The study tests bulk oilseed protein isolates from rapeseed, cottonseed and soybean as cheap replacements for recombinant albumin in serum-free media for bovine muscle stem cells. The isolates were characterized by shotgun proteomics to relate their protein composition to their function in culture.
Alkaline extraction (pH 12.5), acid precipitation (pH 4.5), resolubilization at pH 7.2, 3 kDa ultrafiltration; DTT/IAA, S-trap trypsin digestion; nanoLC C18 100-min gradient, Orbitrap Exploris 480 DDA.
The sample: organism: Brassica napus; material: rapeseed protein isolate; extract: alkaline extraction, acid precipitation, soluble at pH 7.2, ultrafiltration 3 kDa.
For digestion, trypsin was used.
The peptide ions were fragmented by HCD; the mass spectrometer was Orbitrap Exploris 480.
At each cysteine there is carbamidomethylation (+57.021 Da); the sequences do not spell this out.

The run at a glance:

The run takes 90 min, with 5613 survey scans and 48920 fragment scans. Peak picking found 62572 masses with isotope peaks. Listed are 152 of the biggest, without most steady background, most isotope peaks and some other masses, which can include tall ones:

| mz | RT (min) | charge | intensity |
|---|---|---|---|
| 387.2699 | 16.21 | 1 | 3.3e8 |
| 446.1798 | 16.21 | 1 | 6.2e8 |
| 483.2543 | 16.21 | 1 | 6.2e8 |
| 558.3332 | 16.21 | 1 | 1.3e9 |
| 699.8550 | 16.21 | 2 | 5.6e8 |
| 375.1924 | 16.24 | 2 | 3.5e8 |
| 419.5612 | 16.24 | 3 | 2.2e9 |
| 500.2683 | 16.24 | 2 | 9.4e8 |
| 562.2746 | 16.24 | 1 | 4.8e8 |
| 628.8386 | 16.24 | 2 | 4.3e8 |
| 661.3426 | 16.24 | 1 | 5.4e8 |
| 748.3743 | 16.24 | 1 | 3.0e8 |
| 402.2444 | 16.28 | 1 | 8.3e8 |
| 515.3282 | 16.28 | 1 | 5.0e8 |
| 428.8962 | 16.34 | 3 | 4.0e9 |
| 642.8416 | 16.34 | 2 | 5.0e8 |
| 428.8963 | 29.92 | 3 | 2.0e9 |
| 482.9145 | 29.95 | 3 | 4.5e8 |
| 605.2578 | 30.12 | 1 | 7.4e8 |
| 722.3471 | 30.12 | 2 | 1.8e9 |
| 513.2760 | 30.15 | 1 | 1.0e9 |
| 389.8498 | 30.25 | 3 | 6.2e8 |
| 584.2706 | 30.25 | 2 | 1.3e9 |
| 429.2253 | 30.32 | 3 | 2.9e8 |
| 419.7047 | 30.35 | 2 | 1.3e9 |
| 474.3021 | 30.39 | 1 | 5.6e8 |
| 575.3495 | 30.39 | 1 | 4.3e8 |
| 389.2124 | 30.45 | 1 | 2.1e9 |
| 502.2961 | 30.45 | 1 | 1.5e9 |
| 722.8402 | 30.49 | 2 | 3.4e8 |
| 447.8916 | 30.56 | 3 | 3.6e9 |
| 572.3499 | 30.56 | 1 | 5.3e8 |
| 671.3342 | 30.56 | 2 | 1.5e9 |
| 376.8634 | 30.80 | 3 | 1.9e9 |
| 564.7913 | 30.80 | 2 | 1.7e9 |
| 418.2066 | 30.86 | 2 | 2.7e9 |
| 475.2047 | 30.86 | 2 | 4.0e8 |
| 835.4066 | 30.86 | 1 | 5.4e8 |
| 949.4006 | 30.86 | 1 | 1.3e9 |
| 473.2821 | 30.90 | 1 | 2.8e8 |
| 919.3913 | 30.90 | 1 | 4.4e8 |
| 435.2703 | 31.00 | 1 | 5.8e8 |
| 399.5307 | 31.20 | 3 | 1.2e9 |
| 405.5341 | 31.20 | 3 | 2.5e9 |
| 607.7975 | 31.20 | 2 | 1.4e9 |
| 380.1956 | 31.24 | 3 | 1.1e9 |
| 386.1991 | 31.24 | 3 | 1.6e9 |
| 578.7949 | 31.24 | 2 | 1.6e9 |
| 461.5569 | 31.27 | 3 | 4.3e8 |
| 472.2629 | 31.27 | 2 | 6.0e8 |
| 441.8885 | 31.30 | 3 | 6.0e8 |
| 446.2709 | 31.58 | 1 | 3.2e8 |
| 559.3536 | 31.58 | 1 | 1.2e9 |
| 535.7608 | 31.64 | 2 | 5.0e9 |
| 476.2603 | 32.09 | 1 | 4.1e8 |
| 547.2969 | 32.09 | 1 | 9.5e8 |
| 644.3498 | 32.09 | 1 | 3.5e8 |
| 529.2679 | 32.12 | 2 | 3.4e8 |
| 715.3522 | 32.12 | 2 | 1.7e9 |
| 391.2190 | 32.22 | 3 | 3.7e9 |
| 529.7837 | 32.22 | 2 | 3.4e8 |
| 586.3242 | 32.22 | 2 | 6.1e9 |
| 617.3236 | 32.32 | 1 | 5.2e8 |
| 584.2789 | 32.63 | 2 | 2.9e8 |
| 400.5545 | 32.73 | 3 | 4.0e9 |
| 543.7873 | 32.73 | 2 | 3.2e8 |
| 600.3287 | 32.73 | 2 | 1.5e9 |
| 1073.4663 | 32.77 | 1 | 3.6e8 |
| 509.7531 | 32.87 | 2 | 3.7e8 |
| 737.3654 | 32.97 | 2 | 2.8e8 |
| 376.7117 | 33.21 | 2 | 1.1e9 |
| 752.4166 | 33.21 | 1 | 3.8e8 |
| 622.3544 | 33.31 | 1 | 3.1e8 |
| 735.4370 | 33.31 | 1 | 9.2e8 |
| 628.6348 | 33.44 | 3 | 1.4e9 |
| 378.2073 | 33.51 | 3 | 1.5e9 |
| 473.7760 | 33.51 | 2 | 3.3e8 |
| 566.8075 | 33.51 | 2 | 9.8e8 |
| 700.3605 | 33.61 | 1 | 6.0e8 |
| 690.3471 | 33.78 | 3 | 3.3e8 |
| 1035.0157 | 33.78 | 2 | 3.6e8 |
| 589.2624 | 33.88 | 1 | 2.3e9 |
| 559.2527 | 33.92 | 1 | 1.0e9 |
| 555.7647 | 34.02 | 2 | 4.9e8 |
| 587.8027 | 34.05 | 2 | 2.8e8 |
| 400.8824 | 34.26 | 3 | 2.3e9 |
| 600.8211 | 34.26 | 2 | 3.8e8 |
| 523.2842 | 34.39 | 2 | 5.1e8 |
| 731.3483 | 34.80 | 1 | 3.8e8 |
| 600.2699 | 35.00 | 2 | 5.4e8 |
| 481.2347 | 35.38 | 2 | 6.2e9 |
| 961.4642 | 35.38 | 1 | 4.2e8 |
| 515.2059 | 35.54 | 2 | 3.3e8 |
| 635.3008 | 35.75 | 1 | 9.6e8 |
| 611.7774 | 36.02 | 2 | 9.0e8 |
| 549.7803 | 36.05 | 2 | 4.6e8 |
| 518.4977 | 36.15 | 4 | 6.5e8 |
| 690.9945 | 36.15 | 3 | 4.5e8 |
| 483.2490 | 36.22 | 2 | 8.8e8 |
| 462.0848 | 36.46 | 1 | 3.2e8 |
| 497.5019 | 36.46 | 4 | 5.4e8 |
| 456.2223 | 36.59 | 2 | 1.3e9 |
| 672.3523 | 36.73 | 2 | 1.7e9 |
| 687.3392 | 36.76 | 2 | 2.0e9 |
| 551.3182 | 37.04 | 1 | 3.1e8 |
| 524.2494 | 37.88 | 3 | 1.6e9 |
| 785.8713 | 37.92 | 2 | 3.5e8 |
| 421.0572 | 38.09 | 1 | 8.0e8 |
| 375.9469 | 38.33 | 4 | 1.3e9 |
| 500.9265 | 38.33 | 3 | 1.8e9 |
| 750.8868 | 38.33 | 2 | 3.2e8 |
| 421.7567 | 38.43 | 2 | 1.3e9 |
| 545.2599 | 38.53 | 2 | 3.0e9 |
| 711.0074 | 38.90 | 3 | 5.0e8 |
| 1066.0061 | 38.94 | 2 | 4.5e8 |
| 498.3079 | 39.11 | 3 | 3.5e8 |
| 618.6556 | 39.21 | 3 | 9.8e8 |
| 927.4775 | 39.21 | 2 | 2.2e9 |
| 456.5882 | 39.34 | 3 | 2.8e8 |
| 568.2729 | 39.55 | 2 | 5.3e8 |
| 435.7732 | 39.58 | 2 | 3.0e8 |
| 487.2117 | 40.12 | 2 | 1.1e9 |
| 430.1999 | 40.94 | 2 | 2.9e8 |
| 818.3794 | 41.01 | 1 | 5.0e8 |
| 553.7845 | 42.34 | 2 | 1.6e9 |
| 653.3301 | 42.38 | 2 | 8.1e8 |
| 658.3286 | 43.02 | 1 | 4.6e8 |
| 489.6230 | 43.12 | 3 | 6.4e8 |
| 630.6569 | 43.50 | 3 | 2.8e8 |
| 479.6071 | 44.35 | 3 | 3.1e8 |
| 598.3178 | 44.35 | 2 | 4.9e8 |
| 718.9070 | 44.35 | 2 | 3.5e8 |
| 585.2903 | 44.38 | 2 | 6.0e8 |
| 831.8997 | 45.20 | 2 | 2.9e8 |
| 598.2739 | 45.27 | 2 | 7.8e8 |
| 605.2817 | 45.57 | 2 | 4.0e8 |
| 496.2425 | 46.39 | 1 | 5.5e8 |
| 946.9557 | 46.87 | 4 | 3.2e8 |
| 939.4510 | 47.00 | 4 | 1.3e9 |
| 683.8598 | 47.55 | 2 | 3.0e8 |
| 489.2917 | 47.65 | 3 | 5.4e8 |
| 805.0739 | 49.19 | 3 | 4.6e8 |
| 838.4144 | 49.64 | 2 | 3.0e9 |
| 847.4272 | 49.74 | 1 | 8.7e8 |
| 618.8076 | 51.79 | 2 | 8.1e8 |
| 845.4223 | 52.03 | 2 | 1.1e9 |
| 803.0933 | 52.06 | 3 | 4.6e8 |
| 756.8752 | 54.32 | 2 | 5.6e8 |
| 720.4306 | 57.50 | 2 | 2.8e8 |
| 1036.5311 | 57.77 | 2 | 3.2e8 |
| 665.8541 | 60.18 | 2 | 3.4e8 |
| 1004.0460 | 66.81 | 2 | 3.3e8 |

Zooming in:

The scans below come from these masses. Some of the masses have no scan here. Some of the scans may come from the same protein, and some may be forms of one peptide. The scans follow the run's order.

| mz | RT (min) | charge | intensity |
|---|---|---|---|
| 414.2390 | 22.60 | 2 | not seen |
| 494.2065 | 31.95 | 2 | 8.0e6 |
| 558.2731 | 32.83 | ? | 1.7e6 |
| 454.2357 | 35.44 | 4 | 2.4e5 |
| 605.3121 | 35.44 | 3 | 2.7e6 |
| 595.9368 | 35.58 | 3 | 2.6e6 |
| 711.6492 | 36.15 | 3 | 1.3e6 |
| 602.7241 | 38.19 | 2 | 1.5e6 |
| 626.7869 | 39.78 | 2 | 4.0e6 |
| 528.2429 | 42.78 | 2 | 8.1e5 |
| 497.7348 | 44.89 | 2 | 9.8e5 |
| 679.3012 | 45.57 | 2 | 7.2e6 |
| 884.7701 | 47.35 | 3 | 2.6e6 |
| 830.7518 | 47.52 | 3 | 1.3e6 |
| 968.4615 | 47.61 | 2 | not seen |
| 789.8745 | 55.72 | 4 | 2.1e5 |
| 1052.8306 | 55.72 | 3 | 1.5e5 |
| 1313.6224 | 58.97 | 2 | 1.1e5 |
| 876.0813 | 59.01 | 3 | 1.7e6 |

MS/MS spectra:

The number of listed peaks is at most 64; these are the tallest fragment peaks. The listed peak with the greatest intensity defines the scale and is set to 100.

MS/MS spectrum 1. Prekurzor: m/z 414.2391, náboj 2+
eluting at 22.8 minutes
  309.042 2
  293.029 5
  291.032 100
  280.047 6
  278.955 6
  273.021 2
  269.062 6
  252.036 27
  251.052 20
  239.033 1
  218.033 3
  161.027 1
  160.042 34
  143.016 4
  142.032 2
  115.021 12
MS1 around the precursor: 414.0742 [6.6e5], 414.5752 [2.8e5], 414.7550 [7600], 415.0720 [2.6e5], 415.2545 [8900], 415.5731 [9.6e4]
Shortlist: no confident match

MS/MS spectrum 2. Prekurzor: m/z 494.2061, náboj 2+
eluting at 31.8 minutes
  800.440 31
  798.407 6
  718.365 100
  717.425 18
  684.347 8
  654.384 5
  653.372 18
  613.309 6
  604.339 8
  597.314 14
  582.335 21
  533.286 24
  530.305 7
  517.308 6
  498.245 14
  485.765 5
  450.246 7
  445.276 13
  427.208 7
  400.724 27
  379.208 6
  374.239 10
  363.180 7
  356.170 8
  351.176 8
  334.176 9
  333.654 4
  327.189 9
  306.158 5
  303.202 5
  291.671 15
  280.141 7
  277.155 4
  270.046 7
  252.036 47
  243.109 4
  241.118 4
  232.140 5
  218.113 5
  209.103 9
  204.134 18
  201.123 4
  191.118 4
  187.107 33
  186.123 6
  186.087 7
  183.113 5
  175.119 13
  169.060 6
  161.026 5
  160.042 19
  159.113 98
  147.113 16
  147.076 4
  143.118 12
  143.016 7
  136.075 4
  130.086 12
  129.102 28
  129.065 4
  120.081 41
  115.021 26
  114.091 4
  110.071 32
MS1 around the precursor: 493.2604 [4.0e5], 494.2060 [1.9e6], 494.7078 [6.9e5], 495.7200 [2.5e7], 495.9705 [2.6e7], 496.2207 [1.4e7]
Shortlist: none found
Part of the spectrum fits: SVFAHAAVGK/2 at m/z 493.77, with y1 147.113, b2 187.107, y2 204.134, y3 303.202, b3 334.176, y4 374.239, y5 445.276, y6 582.335, b6 613.309, y7 653.372, b7 684.347, y8 800.440

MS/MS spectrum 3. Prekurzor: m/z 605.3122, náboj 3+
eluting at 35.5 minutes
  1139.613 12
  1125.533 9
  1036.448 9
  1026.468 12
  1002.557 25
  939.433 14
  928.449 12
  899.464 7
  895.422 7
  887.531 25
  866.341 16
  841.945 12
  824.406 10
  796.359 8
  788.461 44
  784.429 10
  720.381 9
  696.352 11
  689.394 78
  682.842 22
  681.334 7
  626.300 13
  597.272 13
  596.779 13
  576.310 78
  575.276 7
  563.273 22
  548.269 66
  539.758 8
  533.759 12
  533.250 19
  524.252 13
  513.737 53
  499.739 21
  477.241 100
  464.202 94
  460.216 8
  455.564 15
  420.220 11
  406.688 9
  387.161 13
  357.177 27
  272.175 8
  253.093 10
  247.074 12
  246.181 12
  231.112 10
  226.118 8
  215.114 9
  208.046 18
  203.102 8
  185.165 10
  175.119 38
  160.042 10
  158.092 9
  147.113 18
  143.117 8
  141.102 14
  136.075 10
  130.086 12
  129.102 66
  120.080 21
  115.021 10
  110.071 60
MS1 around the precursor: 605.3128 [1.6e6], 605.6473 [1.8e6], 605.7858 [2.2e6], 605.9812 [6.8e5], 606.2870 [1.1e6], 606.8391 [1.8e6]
Shortlist: {"MDKSNVHDVVLVGGSTR": "secure"}
From: BnaA01g30490D protein (BnaA01g30490D, A0A078IKL8)
What each peak is: {"imm. H": 110.071, "y1-NH3": 158.092, "y1": 175.119, "b2": 247.074, "int HD": 253.093, "b7^2": 406.688, "y4": 420.220, "y5-NH3": 460.216, "b8^2": 464.202, "y5": 477.241, "b9^2": 513.737, "b10^2": 563.273, "y6": 576.310, "y7": 689.394, "y14^2": 720.381, "y15^2": 784.429, "y8": 788.461, "y16^2": 841.945, "y9": 887.531, "y10": 1002.557, "b9": 1026.468, "b10": 1125.533, "y11": 1139.613}
Further peaks fit a co-eluting peptide: DRDQYGMIGR/2 at m/z 605.78, with b3 387.161, y6 696.352, y7 824.406, b7 866.341, y8 939.433, b9 1036.448

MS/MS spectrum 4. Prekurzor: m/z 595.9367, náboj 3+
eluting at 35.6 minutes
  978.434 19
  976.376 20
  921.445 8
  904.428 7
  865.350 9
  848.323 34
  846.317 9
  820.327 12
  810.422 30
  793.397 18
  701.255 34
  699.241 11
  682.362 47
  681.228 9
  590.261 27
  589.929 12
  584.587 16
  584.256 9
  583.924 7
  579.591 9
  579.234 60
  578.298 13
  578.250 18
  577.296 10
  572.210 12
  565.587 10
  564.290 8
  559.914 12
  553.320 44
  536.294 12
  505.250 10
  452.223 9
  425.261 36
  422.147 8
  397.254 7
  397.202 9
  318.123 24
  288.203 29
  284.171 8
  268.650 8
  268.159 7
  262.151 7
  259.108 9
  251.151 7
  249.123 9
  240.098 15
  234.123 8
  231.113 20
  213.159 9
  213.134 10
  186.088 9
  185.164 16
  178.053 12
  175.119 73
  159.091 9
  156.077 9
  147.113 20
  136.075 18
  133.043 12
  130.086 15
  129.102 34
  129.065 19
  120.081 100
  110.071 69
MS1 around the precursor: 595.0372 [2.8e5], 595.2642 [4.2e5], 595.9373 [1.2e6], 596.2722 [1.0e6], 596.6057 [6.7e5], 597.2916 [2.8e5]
Shortlist: no reliable match

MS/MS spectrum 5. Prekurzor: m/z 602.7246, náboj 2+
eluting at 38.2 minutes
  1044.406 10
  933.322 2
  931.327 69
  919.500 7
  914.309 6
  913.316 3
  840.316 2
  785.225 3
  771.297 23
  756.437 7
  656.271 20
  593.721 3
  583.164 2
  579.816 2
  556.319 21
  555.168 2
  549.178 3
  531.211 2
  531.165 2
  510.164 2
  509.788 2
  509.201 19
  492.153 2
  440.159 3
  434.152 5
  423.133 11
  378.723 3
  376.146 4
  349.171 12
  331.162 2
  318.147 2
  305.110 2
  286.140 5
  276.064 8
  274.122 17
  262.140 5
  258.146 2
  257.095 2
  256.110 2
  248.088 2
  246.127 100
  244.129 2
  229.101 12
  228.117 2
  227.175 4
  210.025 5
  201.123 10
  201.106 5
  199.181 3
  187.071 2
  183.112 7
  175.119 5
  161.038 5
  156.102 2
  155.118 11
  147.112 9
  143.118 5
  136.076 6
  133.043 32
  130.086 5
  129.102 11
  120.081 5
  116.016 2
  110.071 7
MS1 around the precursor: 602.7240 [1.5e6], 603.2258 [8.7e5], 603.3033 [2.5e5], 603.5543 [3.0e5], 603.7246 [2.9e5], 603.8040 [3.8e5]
Shortlist: {"CLCDFCSDK": "secure"}
From: Uncharacterized protein (HID58_016500, A0ABQ8DPV7)
What each peak is: {"imm. F": 120.081, "y1-H2O": 129.102, "y1-NH3": 130.086, "a1": 133.043, "y1": 147.112, "y2-H2O": 244.129, "a2": 246.127, "b2-H2O": 256.110, "y2": 262.140, "b2": 274.122, "int CD": 276.064, "y3-H2O": 331.162, "y3": 349.171, "int CDF": 423.133, "b3": 434.152, "y4": 509.201, "int DFCS": 510.164, "b4-H2O": 531.165, "b4": 549.178, "int CDFC": 583.164, "p-H2O^2": 593.721, "y5": 656.271, "y6": 771.297, "y7-H2O": 913.316, "y7-NH3": 914.309, "y7": 931.327, "y8": 1044.406}

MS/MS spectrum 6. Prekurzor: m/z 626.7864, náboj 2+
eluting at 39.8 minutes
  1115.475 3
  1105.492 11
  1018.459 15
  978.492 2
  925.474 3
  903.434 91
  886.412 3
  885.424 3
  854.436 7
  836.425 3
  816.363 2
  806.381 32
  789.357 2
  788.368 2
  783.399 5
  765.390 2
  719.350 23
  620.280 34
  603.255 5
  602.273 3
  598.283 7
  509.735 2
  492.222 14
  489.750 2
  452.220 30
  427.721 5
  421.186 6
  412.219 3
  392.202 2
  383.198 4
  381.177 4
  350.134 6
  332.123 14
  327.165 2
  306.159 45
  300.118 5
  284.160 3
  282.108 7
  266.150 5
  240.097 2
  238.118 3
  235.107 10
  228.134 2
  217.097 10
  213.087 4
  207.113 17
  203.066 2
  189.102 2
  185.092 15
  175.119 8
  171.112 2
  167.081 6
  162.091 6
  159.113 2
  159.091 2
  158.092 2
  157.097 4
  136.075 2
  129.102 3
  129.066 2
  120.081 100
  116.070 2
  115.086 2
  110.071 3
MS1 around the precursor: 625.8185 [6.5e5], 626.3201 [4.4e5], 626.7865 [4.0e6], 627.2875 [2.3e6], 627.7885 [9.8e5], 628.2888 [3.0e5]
Shortlist: {"FSDPSVQADMR": "secure"}
From: BnaA01g30490D protein (BnaA01g30490D, A0A078IKL8)
What each peak is: {"imm. F": 120.081, "int PS-CO": 157.097, "y1-NH3": 158.092, "int PS-H2O": 167.081, "y1": 175.119, "int PS": 185.092, "int SD": 203.066, "a2": 207.113, "int DP": 213.087, "b2-H2O": 217.097, "int VQ": 228.134, "b2": 235.107, "int PSV-H2O": 266.150, "int SDP-H2O": 282.108, "int PSV": 284.160, "int SDP": 300.118, "y2": 306.159, "b3-H2O": 332.123, "b3": 350.134, "int PSVQ": 412.219, "y3": 421.186, "y8^2": 452.220, "y4": 492.222, "y9^2": 509.735, "int PSVQAD": 598.283, "y5-H2O": 602.273, "y5-NH3": 603.255, "y5": 620.280, "y6": 719.350, "y7-H2O": 788.368, "y7-NH3": 789.357, "y7": 806.381, "y8-H2O": 885.424, "y8-NH3": 886.412, "y8": 903.434, "y9": 1018.459, "y10": 1105.492}

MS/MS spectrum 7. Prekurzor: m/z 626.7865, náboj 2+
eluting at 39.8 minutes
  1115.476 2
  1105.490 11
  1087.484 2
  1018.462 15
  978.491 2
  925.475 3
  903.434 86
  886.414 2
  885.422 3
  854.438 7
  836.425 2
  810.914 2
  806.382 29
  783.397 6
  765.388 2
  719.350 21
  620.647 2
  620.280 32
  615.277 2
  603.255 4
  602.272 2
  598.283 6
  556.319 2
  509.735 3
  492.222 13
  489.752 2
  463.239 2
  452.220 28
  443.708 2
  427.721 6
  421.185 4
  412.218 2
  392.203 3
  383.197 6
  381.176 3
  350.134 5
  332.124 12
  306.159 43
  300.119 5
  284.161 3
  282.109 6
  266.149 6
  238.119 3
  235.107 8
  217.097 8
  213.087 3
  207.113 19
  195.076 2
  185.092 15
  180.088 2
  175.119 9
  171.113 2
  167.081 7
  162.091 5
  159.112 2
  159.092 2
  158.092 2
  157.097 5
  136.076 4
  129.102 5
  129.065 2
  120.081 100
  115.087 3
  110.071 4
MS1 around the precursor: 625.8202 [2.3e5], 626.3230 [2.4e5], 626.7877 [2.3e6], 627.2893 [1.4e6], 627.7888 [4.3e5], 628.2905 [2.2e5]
Same precursor as scan 6 and at about the same time. Recurring here: scan 6's y5, y6, y7, y8, y8^2, y9, y9^2 and y10.
Shortlist: {"FSDPSVQADMR": "secure"}
From: BnaA01g30490D protein (BnaA01g30490D, A0A078IKL8)
What each peak is: {"imm. F": 120.081, "int PS-CO": 157.097, "y1-NH3": 158.092, "int PS-H2O": 167.081, "y1": 175.119, "int PS": 185.092, "a2": 207.113, "int DP": 213.087, "b2-H2O": 217.097, "b2": 235.107, "int PSV-H2O": 266.149, "int SDP-H2O": 282.109, "int PSV": 284.161, "int SDP": 300.119, "y2": 306.159, "b3-H2O": 332.124, "b3": 350.134, "int PSVQ": 412.218, "y3": 421.185, "y8-NH3^2": 443.708, "y8^2": 452.220, "y4": 492.222, "y9^2": 509.735, "int PSVQAD": 598.283, "y5-H2O": 602.272, "y5-NH3": 603.255, "b6-H2O": 615.277, "y5": 620.280, "y6": 719.350, "y7": 806.382, "y8-H2O": 885.422, "y8-NH3": 886.414, "y8": 903.434, "y9": 1018.462, "y10-H2O": 1087.484, "y10": 1105.490}

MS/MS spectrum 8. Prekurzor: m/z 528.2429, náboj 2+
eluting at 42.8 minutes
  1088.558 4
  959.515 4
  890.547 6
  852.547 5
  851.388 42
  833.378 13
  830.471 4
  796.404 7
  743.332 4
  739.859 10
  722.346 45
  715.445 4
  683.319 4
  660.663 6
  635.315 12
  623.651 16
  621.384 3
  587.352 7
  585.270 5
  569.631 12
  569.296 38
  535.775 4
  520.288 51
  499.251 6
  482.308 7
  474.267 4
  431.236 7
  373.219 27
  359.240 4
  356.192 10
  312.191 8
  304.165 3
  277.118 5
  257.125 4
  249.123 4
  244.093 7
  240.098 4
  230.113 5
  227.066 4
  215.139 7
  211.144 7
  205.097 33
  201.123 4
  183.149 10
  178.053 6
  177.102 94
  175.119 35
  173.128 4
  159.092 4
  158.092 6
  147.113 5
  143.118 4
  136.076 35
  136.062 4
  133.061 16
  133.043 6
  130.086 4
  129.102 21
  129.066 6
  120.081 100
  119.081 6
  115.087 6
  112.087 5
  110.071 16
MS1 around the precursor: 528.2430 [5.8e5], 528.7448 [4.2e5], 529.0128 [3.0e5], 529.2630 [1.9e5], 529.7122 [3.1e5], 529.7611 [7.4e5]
Shortlist: {"GFESDFPTR": "secure"}
From: Low-temperature-induced 65 kDa protein (HID58_005307, A0ABQ8E866)
What each peak is: {"imm. R-NH3": 112.087, "imm. F": 120.081, "y1-NH3": 158.092, "y1": 175.119, "a2": 177.102, "b2": 205.097, "int FE-CO": 249.123, "int FE": 277.118, "y3-NH3": 356.192, "y3": 373.219, "y4": 520.288, "y5": 635.315, "y6": 722.346, "y7-H2O": 833.378, "y7": 851.388}

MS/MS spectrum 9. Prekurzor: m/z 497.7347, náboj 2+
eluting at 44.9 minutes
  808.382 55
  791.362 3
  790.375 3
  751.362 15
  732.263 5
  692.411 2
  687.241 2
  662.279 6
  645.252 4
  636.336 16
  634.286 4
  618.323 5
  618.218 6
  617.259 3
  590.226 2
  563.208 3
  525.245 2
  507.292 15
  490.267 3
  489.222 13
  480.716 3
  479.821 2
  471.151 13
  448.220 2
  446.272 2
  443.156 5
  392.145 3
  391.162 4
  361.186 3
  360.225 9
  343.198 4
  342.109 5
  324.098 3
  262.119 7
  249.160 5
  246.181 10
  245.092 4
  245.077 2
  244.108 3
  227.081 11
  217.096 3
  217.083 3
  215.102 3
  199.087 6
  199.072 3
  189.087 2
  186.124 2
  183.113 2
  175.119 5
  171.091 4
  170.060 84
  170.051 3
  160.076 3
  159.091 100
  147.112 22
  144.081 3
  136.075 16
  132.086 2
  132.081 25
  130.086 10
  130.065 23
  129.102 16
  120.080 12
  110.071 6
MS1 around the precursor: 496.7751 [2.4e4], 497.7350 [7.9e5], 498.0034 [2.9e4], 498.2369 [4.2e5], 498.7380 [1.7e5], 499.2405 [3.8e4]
Shortlist: {"WGDEFNVK": "secure"}
From: Uncharacterized protein (HID58_016500, A0ABQ8DPV7)
What each peak is: {"imm. F": 120.080, "y1-H2O": 129.102, "y1-NH3": 130.086, "y1": 147.112, "imm. W": 159.091, "int DE-CO": 217.083, "b2": 244.108, "int DE": 245.077, "y2": 246.181, "int FN": 262.119, "y3-NH3": 343.198, "y3": 360.225, "int FNV": 361.186, "int EFN": 391.162, "int DEF": 392.145, "p-NH3^2": 489.222, "y4-NH3": 490.267, "y4": 507.292, "y5-H2O": 618.323, "y5": 636.336, "b6-NH3": 732.263, "y6": 751.362, "y7-H2O": 790.375, "y7-NH3": 791.362, "y7": 808.382}

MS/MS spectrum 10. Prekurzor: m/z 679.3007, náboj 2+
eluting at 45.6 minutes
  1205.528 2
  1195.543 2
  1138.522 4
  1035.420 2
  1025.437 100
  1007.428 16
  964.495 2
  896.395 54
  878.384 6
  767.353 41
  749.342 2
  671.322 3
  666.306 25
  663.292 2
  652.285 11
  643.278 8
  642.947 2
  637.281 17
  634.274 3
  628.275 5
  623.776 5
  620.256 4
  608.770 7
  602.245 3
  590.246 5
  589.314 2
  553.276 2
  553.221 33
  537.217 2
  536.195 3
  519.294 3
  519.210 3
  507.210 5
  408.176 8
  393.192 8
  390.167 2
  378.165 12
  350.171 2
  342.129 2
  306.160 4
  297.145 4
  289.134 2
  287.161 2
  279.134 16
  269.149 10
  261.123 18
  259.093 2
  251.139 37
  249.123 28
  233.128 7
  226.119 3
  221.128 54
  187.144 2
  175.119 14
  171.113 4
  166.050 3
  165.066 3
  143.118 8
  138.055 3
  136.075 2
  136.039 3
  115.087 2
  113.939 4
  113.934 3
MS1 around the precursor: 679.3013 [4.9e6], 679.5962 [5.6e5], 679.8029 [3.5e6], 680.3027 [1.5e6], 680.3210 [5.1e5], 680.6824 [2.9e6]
Shortlist: unidentified

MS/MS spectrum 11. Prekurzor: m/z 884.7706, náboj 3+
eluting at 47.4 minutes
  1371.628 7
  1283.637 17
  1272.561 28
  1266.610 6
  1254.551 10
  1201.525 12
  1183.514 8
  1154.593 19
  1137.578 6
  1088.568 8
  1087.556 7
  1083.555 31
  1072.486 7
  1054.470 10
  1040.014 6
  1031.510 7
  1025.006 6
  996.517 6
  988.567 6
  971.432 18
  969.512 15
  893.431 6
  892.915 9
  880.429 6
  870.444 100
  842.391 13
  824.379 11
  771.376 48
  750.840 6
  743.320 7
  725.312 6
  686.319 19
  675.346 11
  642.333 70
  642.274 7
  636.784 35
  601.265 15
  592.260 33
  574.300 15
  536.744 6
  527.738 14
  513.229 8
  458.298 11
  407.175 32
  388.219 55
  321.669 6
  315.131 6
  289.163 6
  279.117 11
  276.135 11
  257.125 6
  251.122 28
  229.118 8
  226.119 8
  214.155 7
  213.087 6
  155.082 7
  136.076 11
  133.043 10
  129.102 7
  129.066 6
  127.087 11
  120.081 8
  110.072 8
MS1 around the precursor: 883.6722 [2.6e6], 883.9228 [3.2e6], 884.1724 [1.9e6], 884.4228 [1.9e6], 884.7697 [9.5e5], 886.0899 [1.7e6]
Shortlist: {"MFQIAGSK[Hex]TQEQQQPLTWPSGK": "outside chance"}
From: 11S globulin (DARMORV10_A09P68160.1, A0A816PU94), if the peptide is right
What each peak is: {"imm. F": 120.081, "y1-H2O": 129.102, "a2": 251.122, "b2": 279.117, "y4": 388.219, "b3": 407.175, "y5": 574.300, "y6": 675.346, "y9-NH3": 996.517, "y17^2": 1031.510, "b17^2": 1040.014}

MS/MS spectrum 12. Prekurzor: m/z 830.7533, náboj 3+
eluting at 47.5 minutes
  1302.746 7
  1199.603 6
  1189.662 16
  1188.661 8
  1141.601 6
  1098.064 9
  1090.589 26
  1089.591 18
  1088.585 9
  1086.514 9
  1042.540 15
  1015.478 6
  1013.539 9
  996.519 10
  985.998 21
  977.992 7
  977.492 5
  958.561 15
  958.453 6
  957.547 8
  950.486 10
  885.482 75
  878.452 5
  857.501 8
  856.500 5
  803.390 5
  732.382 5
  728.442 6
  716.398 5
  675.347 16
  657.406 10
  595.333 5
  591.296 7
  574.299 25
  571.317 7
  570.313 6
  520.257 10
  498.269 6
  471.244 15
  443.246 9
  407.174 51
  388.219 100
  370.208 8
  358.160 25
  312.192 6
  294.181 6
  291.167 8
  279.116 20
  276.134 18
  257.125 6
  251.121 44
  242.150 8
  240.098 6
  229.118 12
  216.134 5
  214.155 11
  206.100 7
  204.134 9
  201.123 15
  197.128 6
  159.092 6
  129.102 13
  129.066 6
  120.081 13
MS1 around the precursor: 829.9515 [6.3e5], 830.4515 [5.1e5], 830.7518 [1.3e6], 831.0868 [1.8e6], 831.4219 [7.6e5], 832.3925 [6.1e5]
Shortlist: {"MFQIAGSKTQEQQQPLTWPSGK": "secure"}
From: 11S globulin (DARMORV10_A09P68160.1, A0A816PU94)
What each peak is: {"imm. F": 120.081, "int AG": 129.066, "y1-H2O": 129.102, "imm. W": 159.092, "y2": 204.134, "int QI-CO": 214.155, "int SK": 216.134, "int QI": 242.150, "a2": 251.121, "int QQ": 257.125, "int FQ": 276.134, "b2": 279.116, "y3": 291.167, "int PLT-H2O": 294.181, "int PLT": 312.192, "y4-H2O": 370.208, "y4": 388.219, "b3": 407.174, "y8^2": 443.246, "y9-H2O^2": 498.269, "b4": 520.257, "y5": 574.299, "b5": 591.296, "y6": 675.347, "b14^2": 803.390, "y15^2": 878.452, "y8": 885.482, "y17^2": 950.486, "y18-NH3^2": 977.492, "y18-NH3^2 13C": 977.992, "y18^2": 985.998, "y9-NH3": 996.519, "y9": 1013.539, "y19^2": 1042.540, "y20-NH3^2": 1098.064, "y10": 1141.601}
Further peaks fit a co-eluting peptide: DIELVMTQAGVTRPK/2 at m/z 829.45, with b2 229.118, b3 358.160, b4 471.244, b5 570.313, y6 657.406, y7 728.442, y8 856.500, y9 957.547, y10 1088.585

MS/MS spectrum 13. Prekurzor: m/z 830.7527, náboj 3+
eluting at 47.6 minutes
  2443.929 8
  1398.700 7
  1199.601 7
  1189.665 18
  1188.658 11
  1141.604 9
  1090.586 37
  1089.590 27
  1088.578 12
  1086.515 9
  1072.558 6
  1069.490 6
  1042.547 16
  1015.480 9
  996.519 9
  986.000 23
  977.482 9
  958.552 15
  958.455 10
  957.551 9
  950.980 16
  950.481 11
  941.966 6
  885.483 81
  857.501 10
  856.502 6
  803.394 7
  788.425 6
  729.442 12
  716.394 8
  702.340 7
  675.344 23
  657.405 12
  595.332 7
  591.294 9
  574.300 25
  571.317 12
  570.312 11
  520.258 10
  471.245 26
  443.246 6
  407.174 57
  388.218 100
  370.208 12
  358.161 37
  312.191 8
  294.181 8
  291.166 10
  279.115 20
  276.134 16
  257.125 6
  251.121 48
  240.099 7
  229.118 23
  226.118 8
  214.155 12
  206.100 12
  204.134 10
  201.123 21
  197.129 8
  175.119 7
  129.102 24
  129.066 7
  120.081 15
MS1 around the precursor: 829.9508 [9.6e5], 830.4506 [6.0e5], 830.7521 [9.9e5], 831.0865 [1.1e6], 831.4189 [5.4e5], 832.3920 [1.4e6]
Same precursor as scan 12 and at about the same time. The peaks in common include scan 12's y5, y6, y8, y8^2, y10, y17^2, y18^2 and y19^2.
Shortlist: {"MFQIAGSKTQEQQQPLTWPSGK": "secure"}
From: 11S globulin (DARMORV10_A09P68160.1, A0A816PU94)
What each peak is: {"imm. F": 120.081, "int AG": 129.066, "y1-H2O": 129.102, "y2": 204.134, "int QP": 226.118, "a2": 251.121, "int QQ": 257.125, "int FQ": 276.134, "b2": 279.115, "y3": 291.166, "int PLT-H2O": 294.181, "int PLT": 312.191, "y4-H2O": 370.208, "y4": 388.218, "b3": 407.174, "y8^2": 443.246, "b4": 520.258, "y5": 574.300, "b5": 591.294, "y6": 675.344, "y7": 788.425, "b14^2": 803.394, "y8": 885.483, "y17-NH3^2": 941.966, "y17^2": 950.481, "y17^2 13C": 950.980, "y18-NH3^2": 977.482, "y18^2": 986.000, "y9-NH3": 996.519, "y19^2": 1042.547, "y10": 1141.604, "y12": 1398.700}
Further peaks fit a co-eluting peptide: DIELVMTQAGVTRPK/2 at m/z 829.45, with b2 229.118, b3 358.161, b4 471.245, b5 570.312, y6 657.405, y8 856.502, y9 957.551

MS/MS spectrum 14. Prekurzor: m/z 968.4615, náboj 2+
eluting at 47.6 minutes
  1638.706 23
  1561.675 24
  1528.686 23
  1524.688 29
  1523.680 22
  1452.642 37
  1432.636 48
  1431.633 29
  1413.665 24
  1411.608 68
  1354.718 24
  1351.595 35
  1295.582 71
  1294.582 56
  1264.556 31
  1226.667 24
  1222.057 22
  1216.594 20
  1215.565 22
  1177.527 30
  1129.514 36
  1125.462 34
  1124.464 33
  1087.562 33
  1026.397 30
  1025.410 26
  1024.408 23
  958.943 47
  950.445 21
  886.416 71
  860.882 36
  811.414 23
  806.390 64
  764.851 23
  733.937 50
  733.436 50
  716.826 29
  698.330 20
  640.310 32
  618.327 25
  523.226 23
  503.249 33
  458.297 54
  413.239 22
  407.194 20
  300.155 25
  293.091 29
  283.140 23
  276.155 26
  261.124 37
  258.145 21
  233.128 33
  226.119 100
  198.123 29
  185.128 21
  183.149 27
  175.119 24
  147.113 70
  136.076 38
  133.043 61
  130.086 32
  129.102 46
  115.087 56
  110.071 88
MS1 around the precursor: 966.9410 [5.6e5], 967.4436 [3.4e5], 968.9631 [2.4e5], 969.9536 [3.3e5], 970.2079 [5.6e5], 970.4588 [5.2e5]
Shortlist: {"ALIDATSSGSDLEEESGVR": "probable"}
From: Aspartyl aminopeptidase (HID58_052728, A0ABQ8ACN8)
What each peak is: {"y1": 175.119, "b2": 185.128, "b4": 413.239, "y11": 1177.527, "y12": 1264.556, "y13": 1351.595, "y14": 1452.642, "y15": 1523.680, "y15 13C": 1524.688, "y16": 1638.706}

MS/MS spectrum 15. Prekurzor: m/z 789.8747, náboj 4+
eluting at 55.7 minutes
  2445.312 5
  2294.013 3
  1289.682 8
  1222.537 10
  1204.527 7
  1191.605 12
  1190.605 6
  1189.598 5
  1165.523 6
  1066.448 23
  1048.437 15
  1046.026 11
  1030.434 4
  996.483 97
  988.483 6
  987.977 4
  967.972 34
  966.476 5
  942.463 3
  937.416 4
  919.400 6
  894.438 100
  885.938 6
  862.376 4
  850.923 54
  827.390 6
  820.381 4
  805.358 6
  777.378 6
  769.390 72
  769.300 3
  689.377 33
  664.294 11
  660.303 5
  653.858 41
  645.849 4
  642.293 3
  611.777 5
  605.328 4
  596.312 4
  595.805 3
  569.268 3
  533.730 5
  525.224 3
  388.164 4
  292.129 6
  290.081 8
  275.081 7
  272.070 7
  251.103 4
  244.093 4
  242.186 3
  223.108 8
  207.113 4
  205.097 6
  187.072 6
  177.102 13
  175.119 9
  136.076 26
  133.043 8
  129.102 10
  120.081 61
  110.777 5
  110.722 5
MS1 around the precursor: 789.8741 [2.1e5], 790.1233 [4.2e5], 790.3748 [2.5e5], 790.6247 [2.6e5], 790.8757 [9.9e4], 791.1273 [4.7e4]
Shortlist: {"ECLKEYGGEVGFSYCAPLIRPTFCFR": "secure"}
From: Uncharacterized protein (HID58_016500, A0ABQ8DPV7)
What each peak is: {"imm. F": 120.081, "imm. C(cam)": 133.043, "imm. Y": 136.076, "y1": 175.119, "int GF-CO": 177.102, "int GE": 187.072, "int GF": 205.097, "int SY-CO": 223.108, "int LK": 242.186, "int GGE": 244.093, "int SY": 251.103, "b2-H2O": 272.070, "b2": 290.081, "int GFS": 292.129, "b9^2": 533.730, "y9^2": 605.328, "b11^2": 611.777, "b5-H2O": 642.293, "y10^2": 653.858, "b5": 660.303, "y11^2": 689.377, "y12^2": 769.390, "b20^3": 777.378, "b6-H2O": 805.358, "y6": 827.390, "y13^2": 850.923, "b7-H2O": 862.376, "y14-NH3^2": 885.938, "y14^2": 894.438, "b8-H2O": 919.400, "b8": 937.416, "y15^2": 967.972, "y16-NH3^2": 987.977, "y16-NH3^2 13C": 988.483, "y16^2": 996.483, "y17^2": 1046.026, "b9-H2O": 1048.437, "b9": 1066.448, "b10": 1165.523, "b11-H2O": 1204.527, "b11": 1222.537, "y10-NH3": 1289.682}

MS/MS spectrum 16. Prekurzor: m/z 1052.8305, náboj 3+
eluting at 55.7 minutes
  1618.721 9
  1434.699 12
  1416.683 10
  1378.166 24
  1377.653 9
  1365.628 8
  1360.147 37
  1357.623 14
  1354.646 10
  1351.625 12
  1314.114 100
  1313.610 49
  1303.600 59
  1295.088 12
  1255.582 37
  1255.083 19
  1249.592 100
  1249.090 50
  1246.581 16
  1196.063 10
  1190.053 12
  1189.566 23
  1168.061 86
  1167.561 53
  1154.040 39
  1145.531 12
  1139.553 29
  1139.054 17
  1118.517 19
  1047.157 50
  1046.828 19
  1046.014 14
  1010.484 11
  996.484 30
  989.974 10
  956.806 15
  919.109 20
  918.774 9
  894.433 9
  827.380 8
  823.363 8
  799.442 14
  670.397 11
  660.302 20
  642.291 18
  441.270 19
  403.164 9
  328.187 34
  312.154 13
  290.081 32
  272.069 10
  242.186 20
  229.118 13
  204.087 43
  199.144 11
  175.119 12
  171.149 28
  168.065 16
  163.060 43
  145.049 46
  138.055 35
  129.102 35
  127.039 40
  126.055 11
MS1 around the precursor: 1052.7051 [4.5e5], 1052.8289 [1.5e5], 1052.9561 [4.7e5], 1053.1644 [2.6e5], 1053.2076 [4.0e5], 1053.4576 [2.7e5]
Same neutral mass as scan 15, in a different charge state and at about the same time. Recurring here: scan 15's b2, b5, y1, y6, y14^2, y16^2 and y17^2.
Shortlist: {"ECLKEYGGEVGFSYCAPLIRPTFCFR": "probable"}
From: Uncharacterized protein (HID58_016500, A0ABQ8DPV7)
What each peak is: {"y1": 175.119, "b2-H2O": 272.069, "b2": 290.081, "b3": 403.164, "b5-H2O": 642.291, "b5": 660.302, "b6": 823.363, "y6": 827.380, "y14^2": 894.433, "y23^3": 918.774, "y23^3 13C": 919.109, "y16^2": 996.484, "y17^2": 1046.014, "p-H2O^3": 1046.828, "p-NH3^3": 1047.157, "y19^2": 1139.054, "y19^2 13C": 1139.553, "y20^2": 1167.561, "y20^2 13C": 1168.061, "y21^2": 1249.090, "y21^2 13C": 1249.592, "b22-H2O^2": 1255.582, "y22^2": 1313.610, "y22^2 13C": 1314.114, "y23^2": 1377.653, "y23^2 13C": 1378.166}

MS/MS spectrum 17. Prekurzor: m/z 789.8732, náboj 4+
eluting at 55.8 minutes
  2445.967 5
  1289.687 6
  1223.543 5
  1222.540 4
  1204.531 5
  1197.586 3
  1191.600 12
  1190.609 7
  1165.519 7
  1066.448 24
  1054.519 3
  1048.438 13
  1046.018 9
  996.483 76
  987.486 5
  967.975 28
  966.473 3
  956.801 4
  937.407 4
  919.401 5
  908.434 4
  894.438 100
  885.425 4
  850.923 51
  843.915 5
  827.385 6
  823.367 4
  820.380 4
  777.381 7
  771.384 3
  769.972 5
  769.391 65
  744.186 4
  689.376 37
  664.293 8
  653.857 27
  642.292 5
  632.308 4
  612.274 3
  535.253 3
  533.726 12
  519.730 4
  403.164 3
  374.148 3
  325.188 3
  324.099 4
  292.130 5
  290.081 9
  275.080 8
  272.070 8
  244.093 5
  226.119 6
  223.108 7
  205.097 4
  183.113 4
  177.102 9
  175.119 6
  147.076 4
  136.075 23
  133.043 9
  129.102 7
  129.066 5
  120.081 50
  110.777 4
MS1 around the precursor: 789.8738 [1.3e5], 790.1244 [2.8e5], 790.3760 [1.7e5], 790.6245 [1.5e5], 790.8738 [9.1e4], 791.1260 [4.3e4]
The same neutral mass as scan 16, in a different charge state and at about the same time. The peaks in common include scan 16's b2, b3, b6, y1, y6, y14^2, y16^2 and y17^2.
Shortlist: {"ECLKEYGGEVGFSYCAPLIRPTFCFR": "secure"}
From: Uncharacterized protein (HID58_016500, A0ABQ8DPV7)
What each peak is: {"imm. F": 120.081, "imm. C(cam)": 133.043, "imm. Y": 136.075, "y1": 175.119, "int GF-CO": 177.102, "int GF": 205.097, "int GGE": 244.093, "b2-H2O": 272.070, "b2": 290.081, "int GFS": 292.130, "int YC": 324.099, "b3": 403.164, "b9^2": 533.726, "b5-H2O": 642.292, "y10^2": 653.857, "y11^2": 689.376, "y12^2": 769.391, "b6": 823.367, "y6": 827.385, "y13^2": 850.923, "y14-H2O^2": 885.425, "y14^2": 894.438, "b8-H2O": 919.401, "b8": 937.407, "y15^2": 967.975, "y16-H2O^2": 987.486, "y16^2": 996.483, "y17^2": 1046.018, "b9-H2O": 1048.438, "b9": 1066.448, "b10": 1165.519, "b11-H2O": 1204.531, "b11": 1222.540, "b11 13C": 1223.543, "y10-NH3": 1289.687}

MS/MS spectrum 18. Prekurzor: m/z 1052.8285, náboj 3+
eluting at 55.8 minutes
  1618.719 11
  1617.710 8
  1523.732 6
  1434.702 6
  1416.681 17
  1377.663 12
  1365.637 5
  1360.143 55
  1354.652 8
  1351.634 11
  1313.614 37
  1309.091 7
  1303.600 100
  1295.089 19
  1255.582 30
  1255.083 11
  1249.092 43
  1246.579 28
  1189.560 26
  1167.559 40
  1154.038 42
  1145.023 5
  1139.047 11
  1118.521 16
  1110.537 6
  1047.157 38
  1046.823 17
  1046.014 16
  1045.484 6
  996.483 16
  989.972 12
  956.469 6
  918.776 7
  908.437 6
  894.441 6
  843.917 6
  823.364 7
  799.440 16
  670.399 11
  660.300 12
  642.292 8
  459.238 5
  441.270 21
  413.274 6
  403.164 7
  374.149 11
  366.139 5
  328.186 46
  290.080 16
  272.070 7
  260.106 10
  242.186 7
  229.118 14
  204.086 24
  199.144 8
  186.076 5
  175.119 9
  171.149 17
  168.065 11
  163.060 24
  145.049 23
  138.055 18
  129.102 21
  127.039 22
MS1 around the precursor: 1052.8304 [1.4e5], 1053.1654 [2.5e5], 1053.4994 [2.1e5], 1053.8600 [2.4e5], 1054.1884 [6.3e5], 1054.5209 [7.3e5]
The same neutral mass as scan 17, at another charge and at about the same time. Recurring here: scan 17's b2, b3, b6, y1, y14^2, y16^2 and y17^2.
Shortlist: {"ECLKEYGGEVGFSYCAPLIRPTFCFR": "probable"}
From: Uncharacterized protein (HID58_016500, A0ABQ8DPV7)
What each peak is: {"y1": 175.119, "b2-H2O": 272.070, "b2": 290.080, "b3": 403.164, "b5-H2O": 642.292, "b5": 660.300, "b6": 823.364, "y14^2": 894.441, "y23^3": 918.776, "y24^3": 956.469, "y16^2": 996.483, "y17^2": 1046.014, "p-H2O^3": 1046.823, "p-NH3^3": 1047.157, "y18^2": 1110.537, "y19^2": 1139.047, "y20^2": 1167.559, "y21^2": 1249.092, "b22-H2O^2": 1255.582, "y22^2": 1313.614, "y23^2": 1377.663}

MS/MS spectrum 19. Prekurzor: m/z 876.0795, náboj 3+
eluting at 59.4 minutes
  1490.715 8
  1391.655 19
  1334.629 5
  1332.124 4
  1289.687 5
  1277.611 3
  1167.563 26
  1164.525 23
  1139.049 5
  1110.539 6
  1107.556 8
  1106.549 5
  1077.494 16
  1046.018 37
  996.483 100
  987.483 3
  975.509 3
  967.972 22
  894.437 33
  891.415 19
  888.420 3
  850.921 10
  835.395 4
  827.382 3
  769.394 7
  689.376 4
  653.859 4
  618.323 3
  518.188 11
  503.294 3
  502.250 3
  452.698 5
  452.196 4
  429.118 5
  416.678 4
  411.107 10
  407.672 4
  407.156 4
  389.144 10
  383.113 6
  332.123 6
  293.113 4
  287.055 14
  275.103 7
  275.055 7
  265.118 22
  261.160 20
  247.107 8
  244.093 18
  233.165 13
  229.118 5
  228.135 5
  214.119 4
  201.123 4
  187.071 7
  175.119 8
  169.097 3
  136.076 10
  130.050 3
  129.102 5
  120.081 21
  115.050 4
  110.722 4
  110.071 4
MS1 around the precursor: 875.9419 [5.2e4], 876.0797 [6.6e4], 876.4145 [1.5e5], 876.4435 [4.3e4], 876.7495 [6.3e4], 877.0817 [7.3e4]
Relative to scan 18, this peptide measures about 530.25 Da lighter. The peaks in common include scan 18's y1, y14^2, y16^2, y17^2, y18^2, y19^2 and y20^2. Moved by the same mass: scan 18's b6 to 293.113 (b2 here).
Shortlist: {"EYGGEVGFSYCAPLIRPTFCFR": "secure"}
From: Uncharacterized protein (HID58_016500, A0ABQ8DPV7)
What each peak is: {"int GG": 115.050, "imm. F": 120.081, "imm. Y": 136.076, "int AP": 169.097, "y1": 175.119, "int GE": 187.071, "int EV-CO": 201.123, "int EV": 229.118, "int GGE": 244.093, "a2": 265.118, "b2-H2O": 275.103, "b2": 293.113, "b3-H2O": 332.123, "b4-H2O": 389.144, "b4": 407.156, "b5-H2O": 518.188, "y10^2": 653.859, "y11^2": 689.376, "y12^2": 769.394, "y6": 827.382, "y13^2": 850.921, "b16-H2O^2": 891.415, "y14^2": 894.437, "y15^2": 967.972, "y16-H2O^2": 987.483, "y16^2": 996.483, "y17^2": 1046.018, "y18^2": 1110.539, "y19^2": 1139.049, "y20^2": 1167.563, "y10-NH3": 1289.687}
Further peaks fit a co-eluting peptide: LFVGGLSWGTDDQSLR/2 at m/z 875.94, with b2 261.160, y4 503.294, y5 618.323, y9 1077.494, y10 1164.525, y11 1277.611, y12 1334.629, y13 1391.655, y14 1490.715

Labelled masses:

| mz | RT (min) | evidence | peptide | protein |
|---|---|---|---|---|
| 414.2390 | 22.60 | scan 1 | unassigned | - |
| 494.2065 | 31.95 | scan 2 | unassigned | - |
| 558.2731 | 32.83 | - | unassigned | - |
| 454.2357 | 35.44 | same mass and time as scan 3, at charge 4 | MDKSNVHDVVLVGGSTR | BnaA01g30490D protein (A0A078IKL8) |
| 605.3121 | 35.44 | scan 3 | MDKSNVHDVVLVGGSTR | BnaA01g30490D protein (A0A078IKL8) |
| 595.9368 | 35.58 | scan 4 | unassigned | - |
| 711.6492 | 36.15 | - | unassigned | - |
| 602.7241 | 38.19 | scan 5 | CLCDFCSDK | Uncharacterized protein (A0ABQ8DPV7) |
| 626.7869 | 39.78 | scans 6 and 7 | FSDPSVQADMR | BnaA01g30490D protein (A0A078IKL8) |
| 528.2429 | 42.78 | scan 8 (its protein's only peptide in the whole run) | GFESDFPTR | Low-temperature-induced 65 kDa protein (A0ABQ8E866) (rests on one peptide) |
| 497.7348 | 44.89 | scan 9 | WGDEFNVK | Uncharacterized protein (A0ABQ8DPV7) |
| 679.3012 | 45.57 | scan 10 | unassigned | - |
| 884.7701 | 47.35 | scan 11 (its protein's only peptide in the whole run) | MFQIAGSK[Hex]TQEQQQPLTWPSGK (only a guess) | 11S globulin (A0A816PU94), if the peptide is right (rests on one peptide) |
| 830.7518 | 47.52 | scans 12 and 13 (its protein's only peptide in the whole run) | MFQIAGSKTQEQQQPLTWPSGK | 11S globulin (A0A816PU94) (rests on one peptide) |
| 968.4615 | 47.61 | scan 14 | ALIDATSSGSDLEEESGVR | Aspartyl aminopeptidase (A0ABQ8ACN8) |
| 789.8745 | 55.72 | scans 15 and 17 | ECLKEYGGEVGFSYCAPLIRPTFCFR | Uncharacterized protein (A0ABQ8DPV7) |
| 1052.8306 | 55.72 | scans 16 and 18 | ECLKEYGGEVGFSYCAPLIRPTFCFR | Uncharacterized protein (A0ABQ8DPV7) |
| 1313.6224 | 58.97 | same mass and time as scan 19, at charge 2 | EYGGEVGFSYCAPLIRPTFCFR | Uncharacterized protein (A0ABQ8DPV7) |
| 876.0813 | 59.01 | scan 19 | EYGGEVGFSYCAPLIRPTFCFR | Uncharacterized protein (A0ABQ8DPV7) |

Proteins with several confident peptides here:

- Scans 3, 6 and 7: 2 peptides of BnaA01g30490D protein (BnaA01g30490D, A0A078IKL8). These scans cover residues 81-91 and 332-348 of its 650 residues.
- Scans 5, 9, 15, 16, 17, 18 and 19: 4 peptides of Uncharacterized protein (HID58_016500, A0ABQ8DPV7). These scans cover residues 1370-1395 and 1410-1426 of its 1512 residues.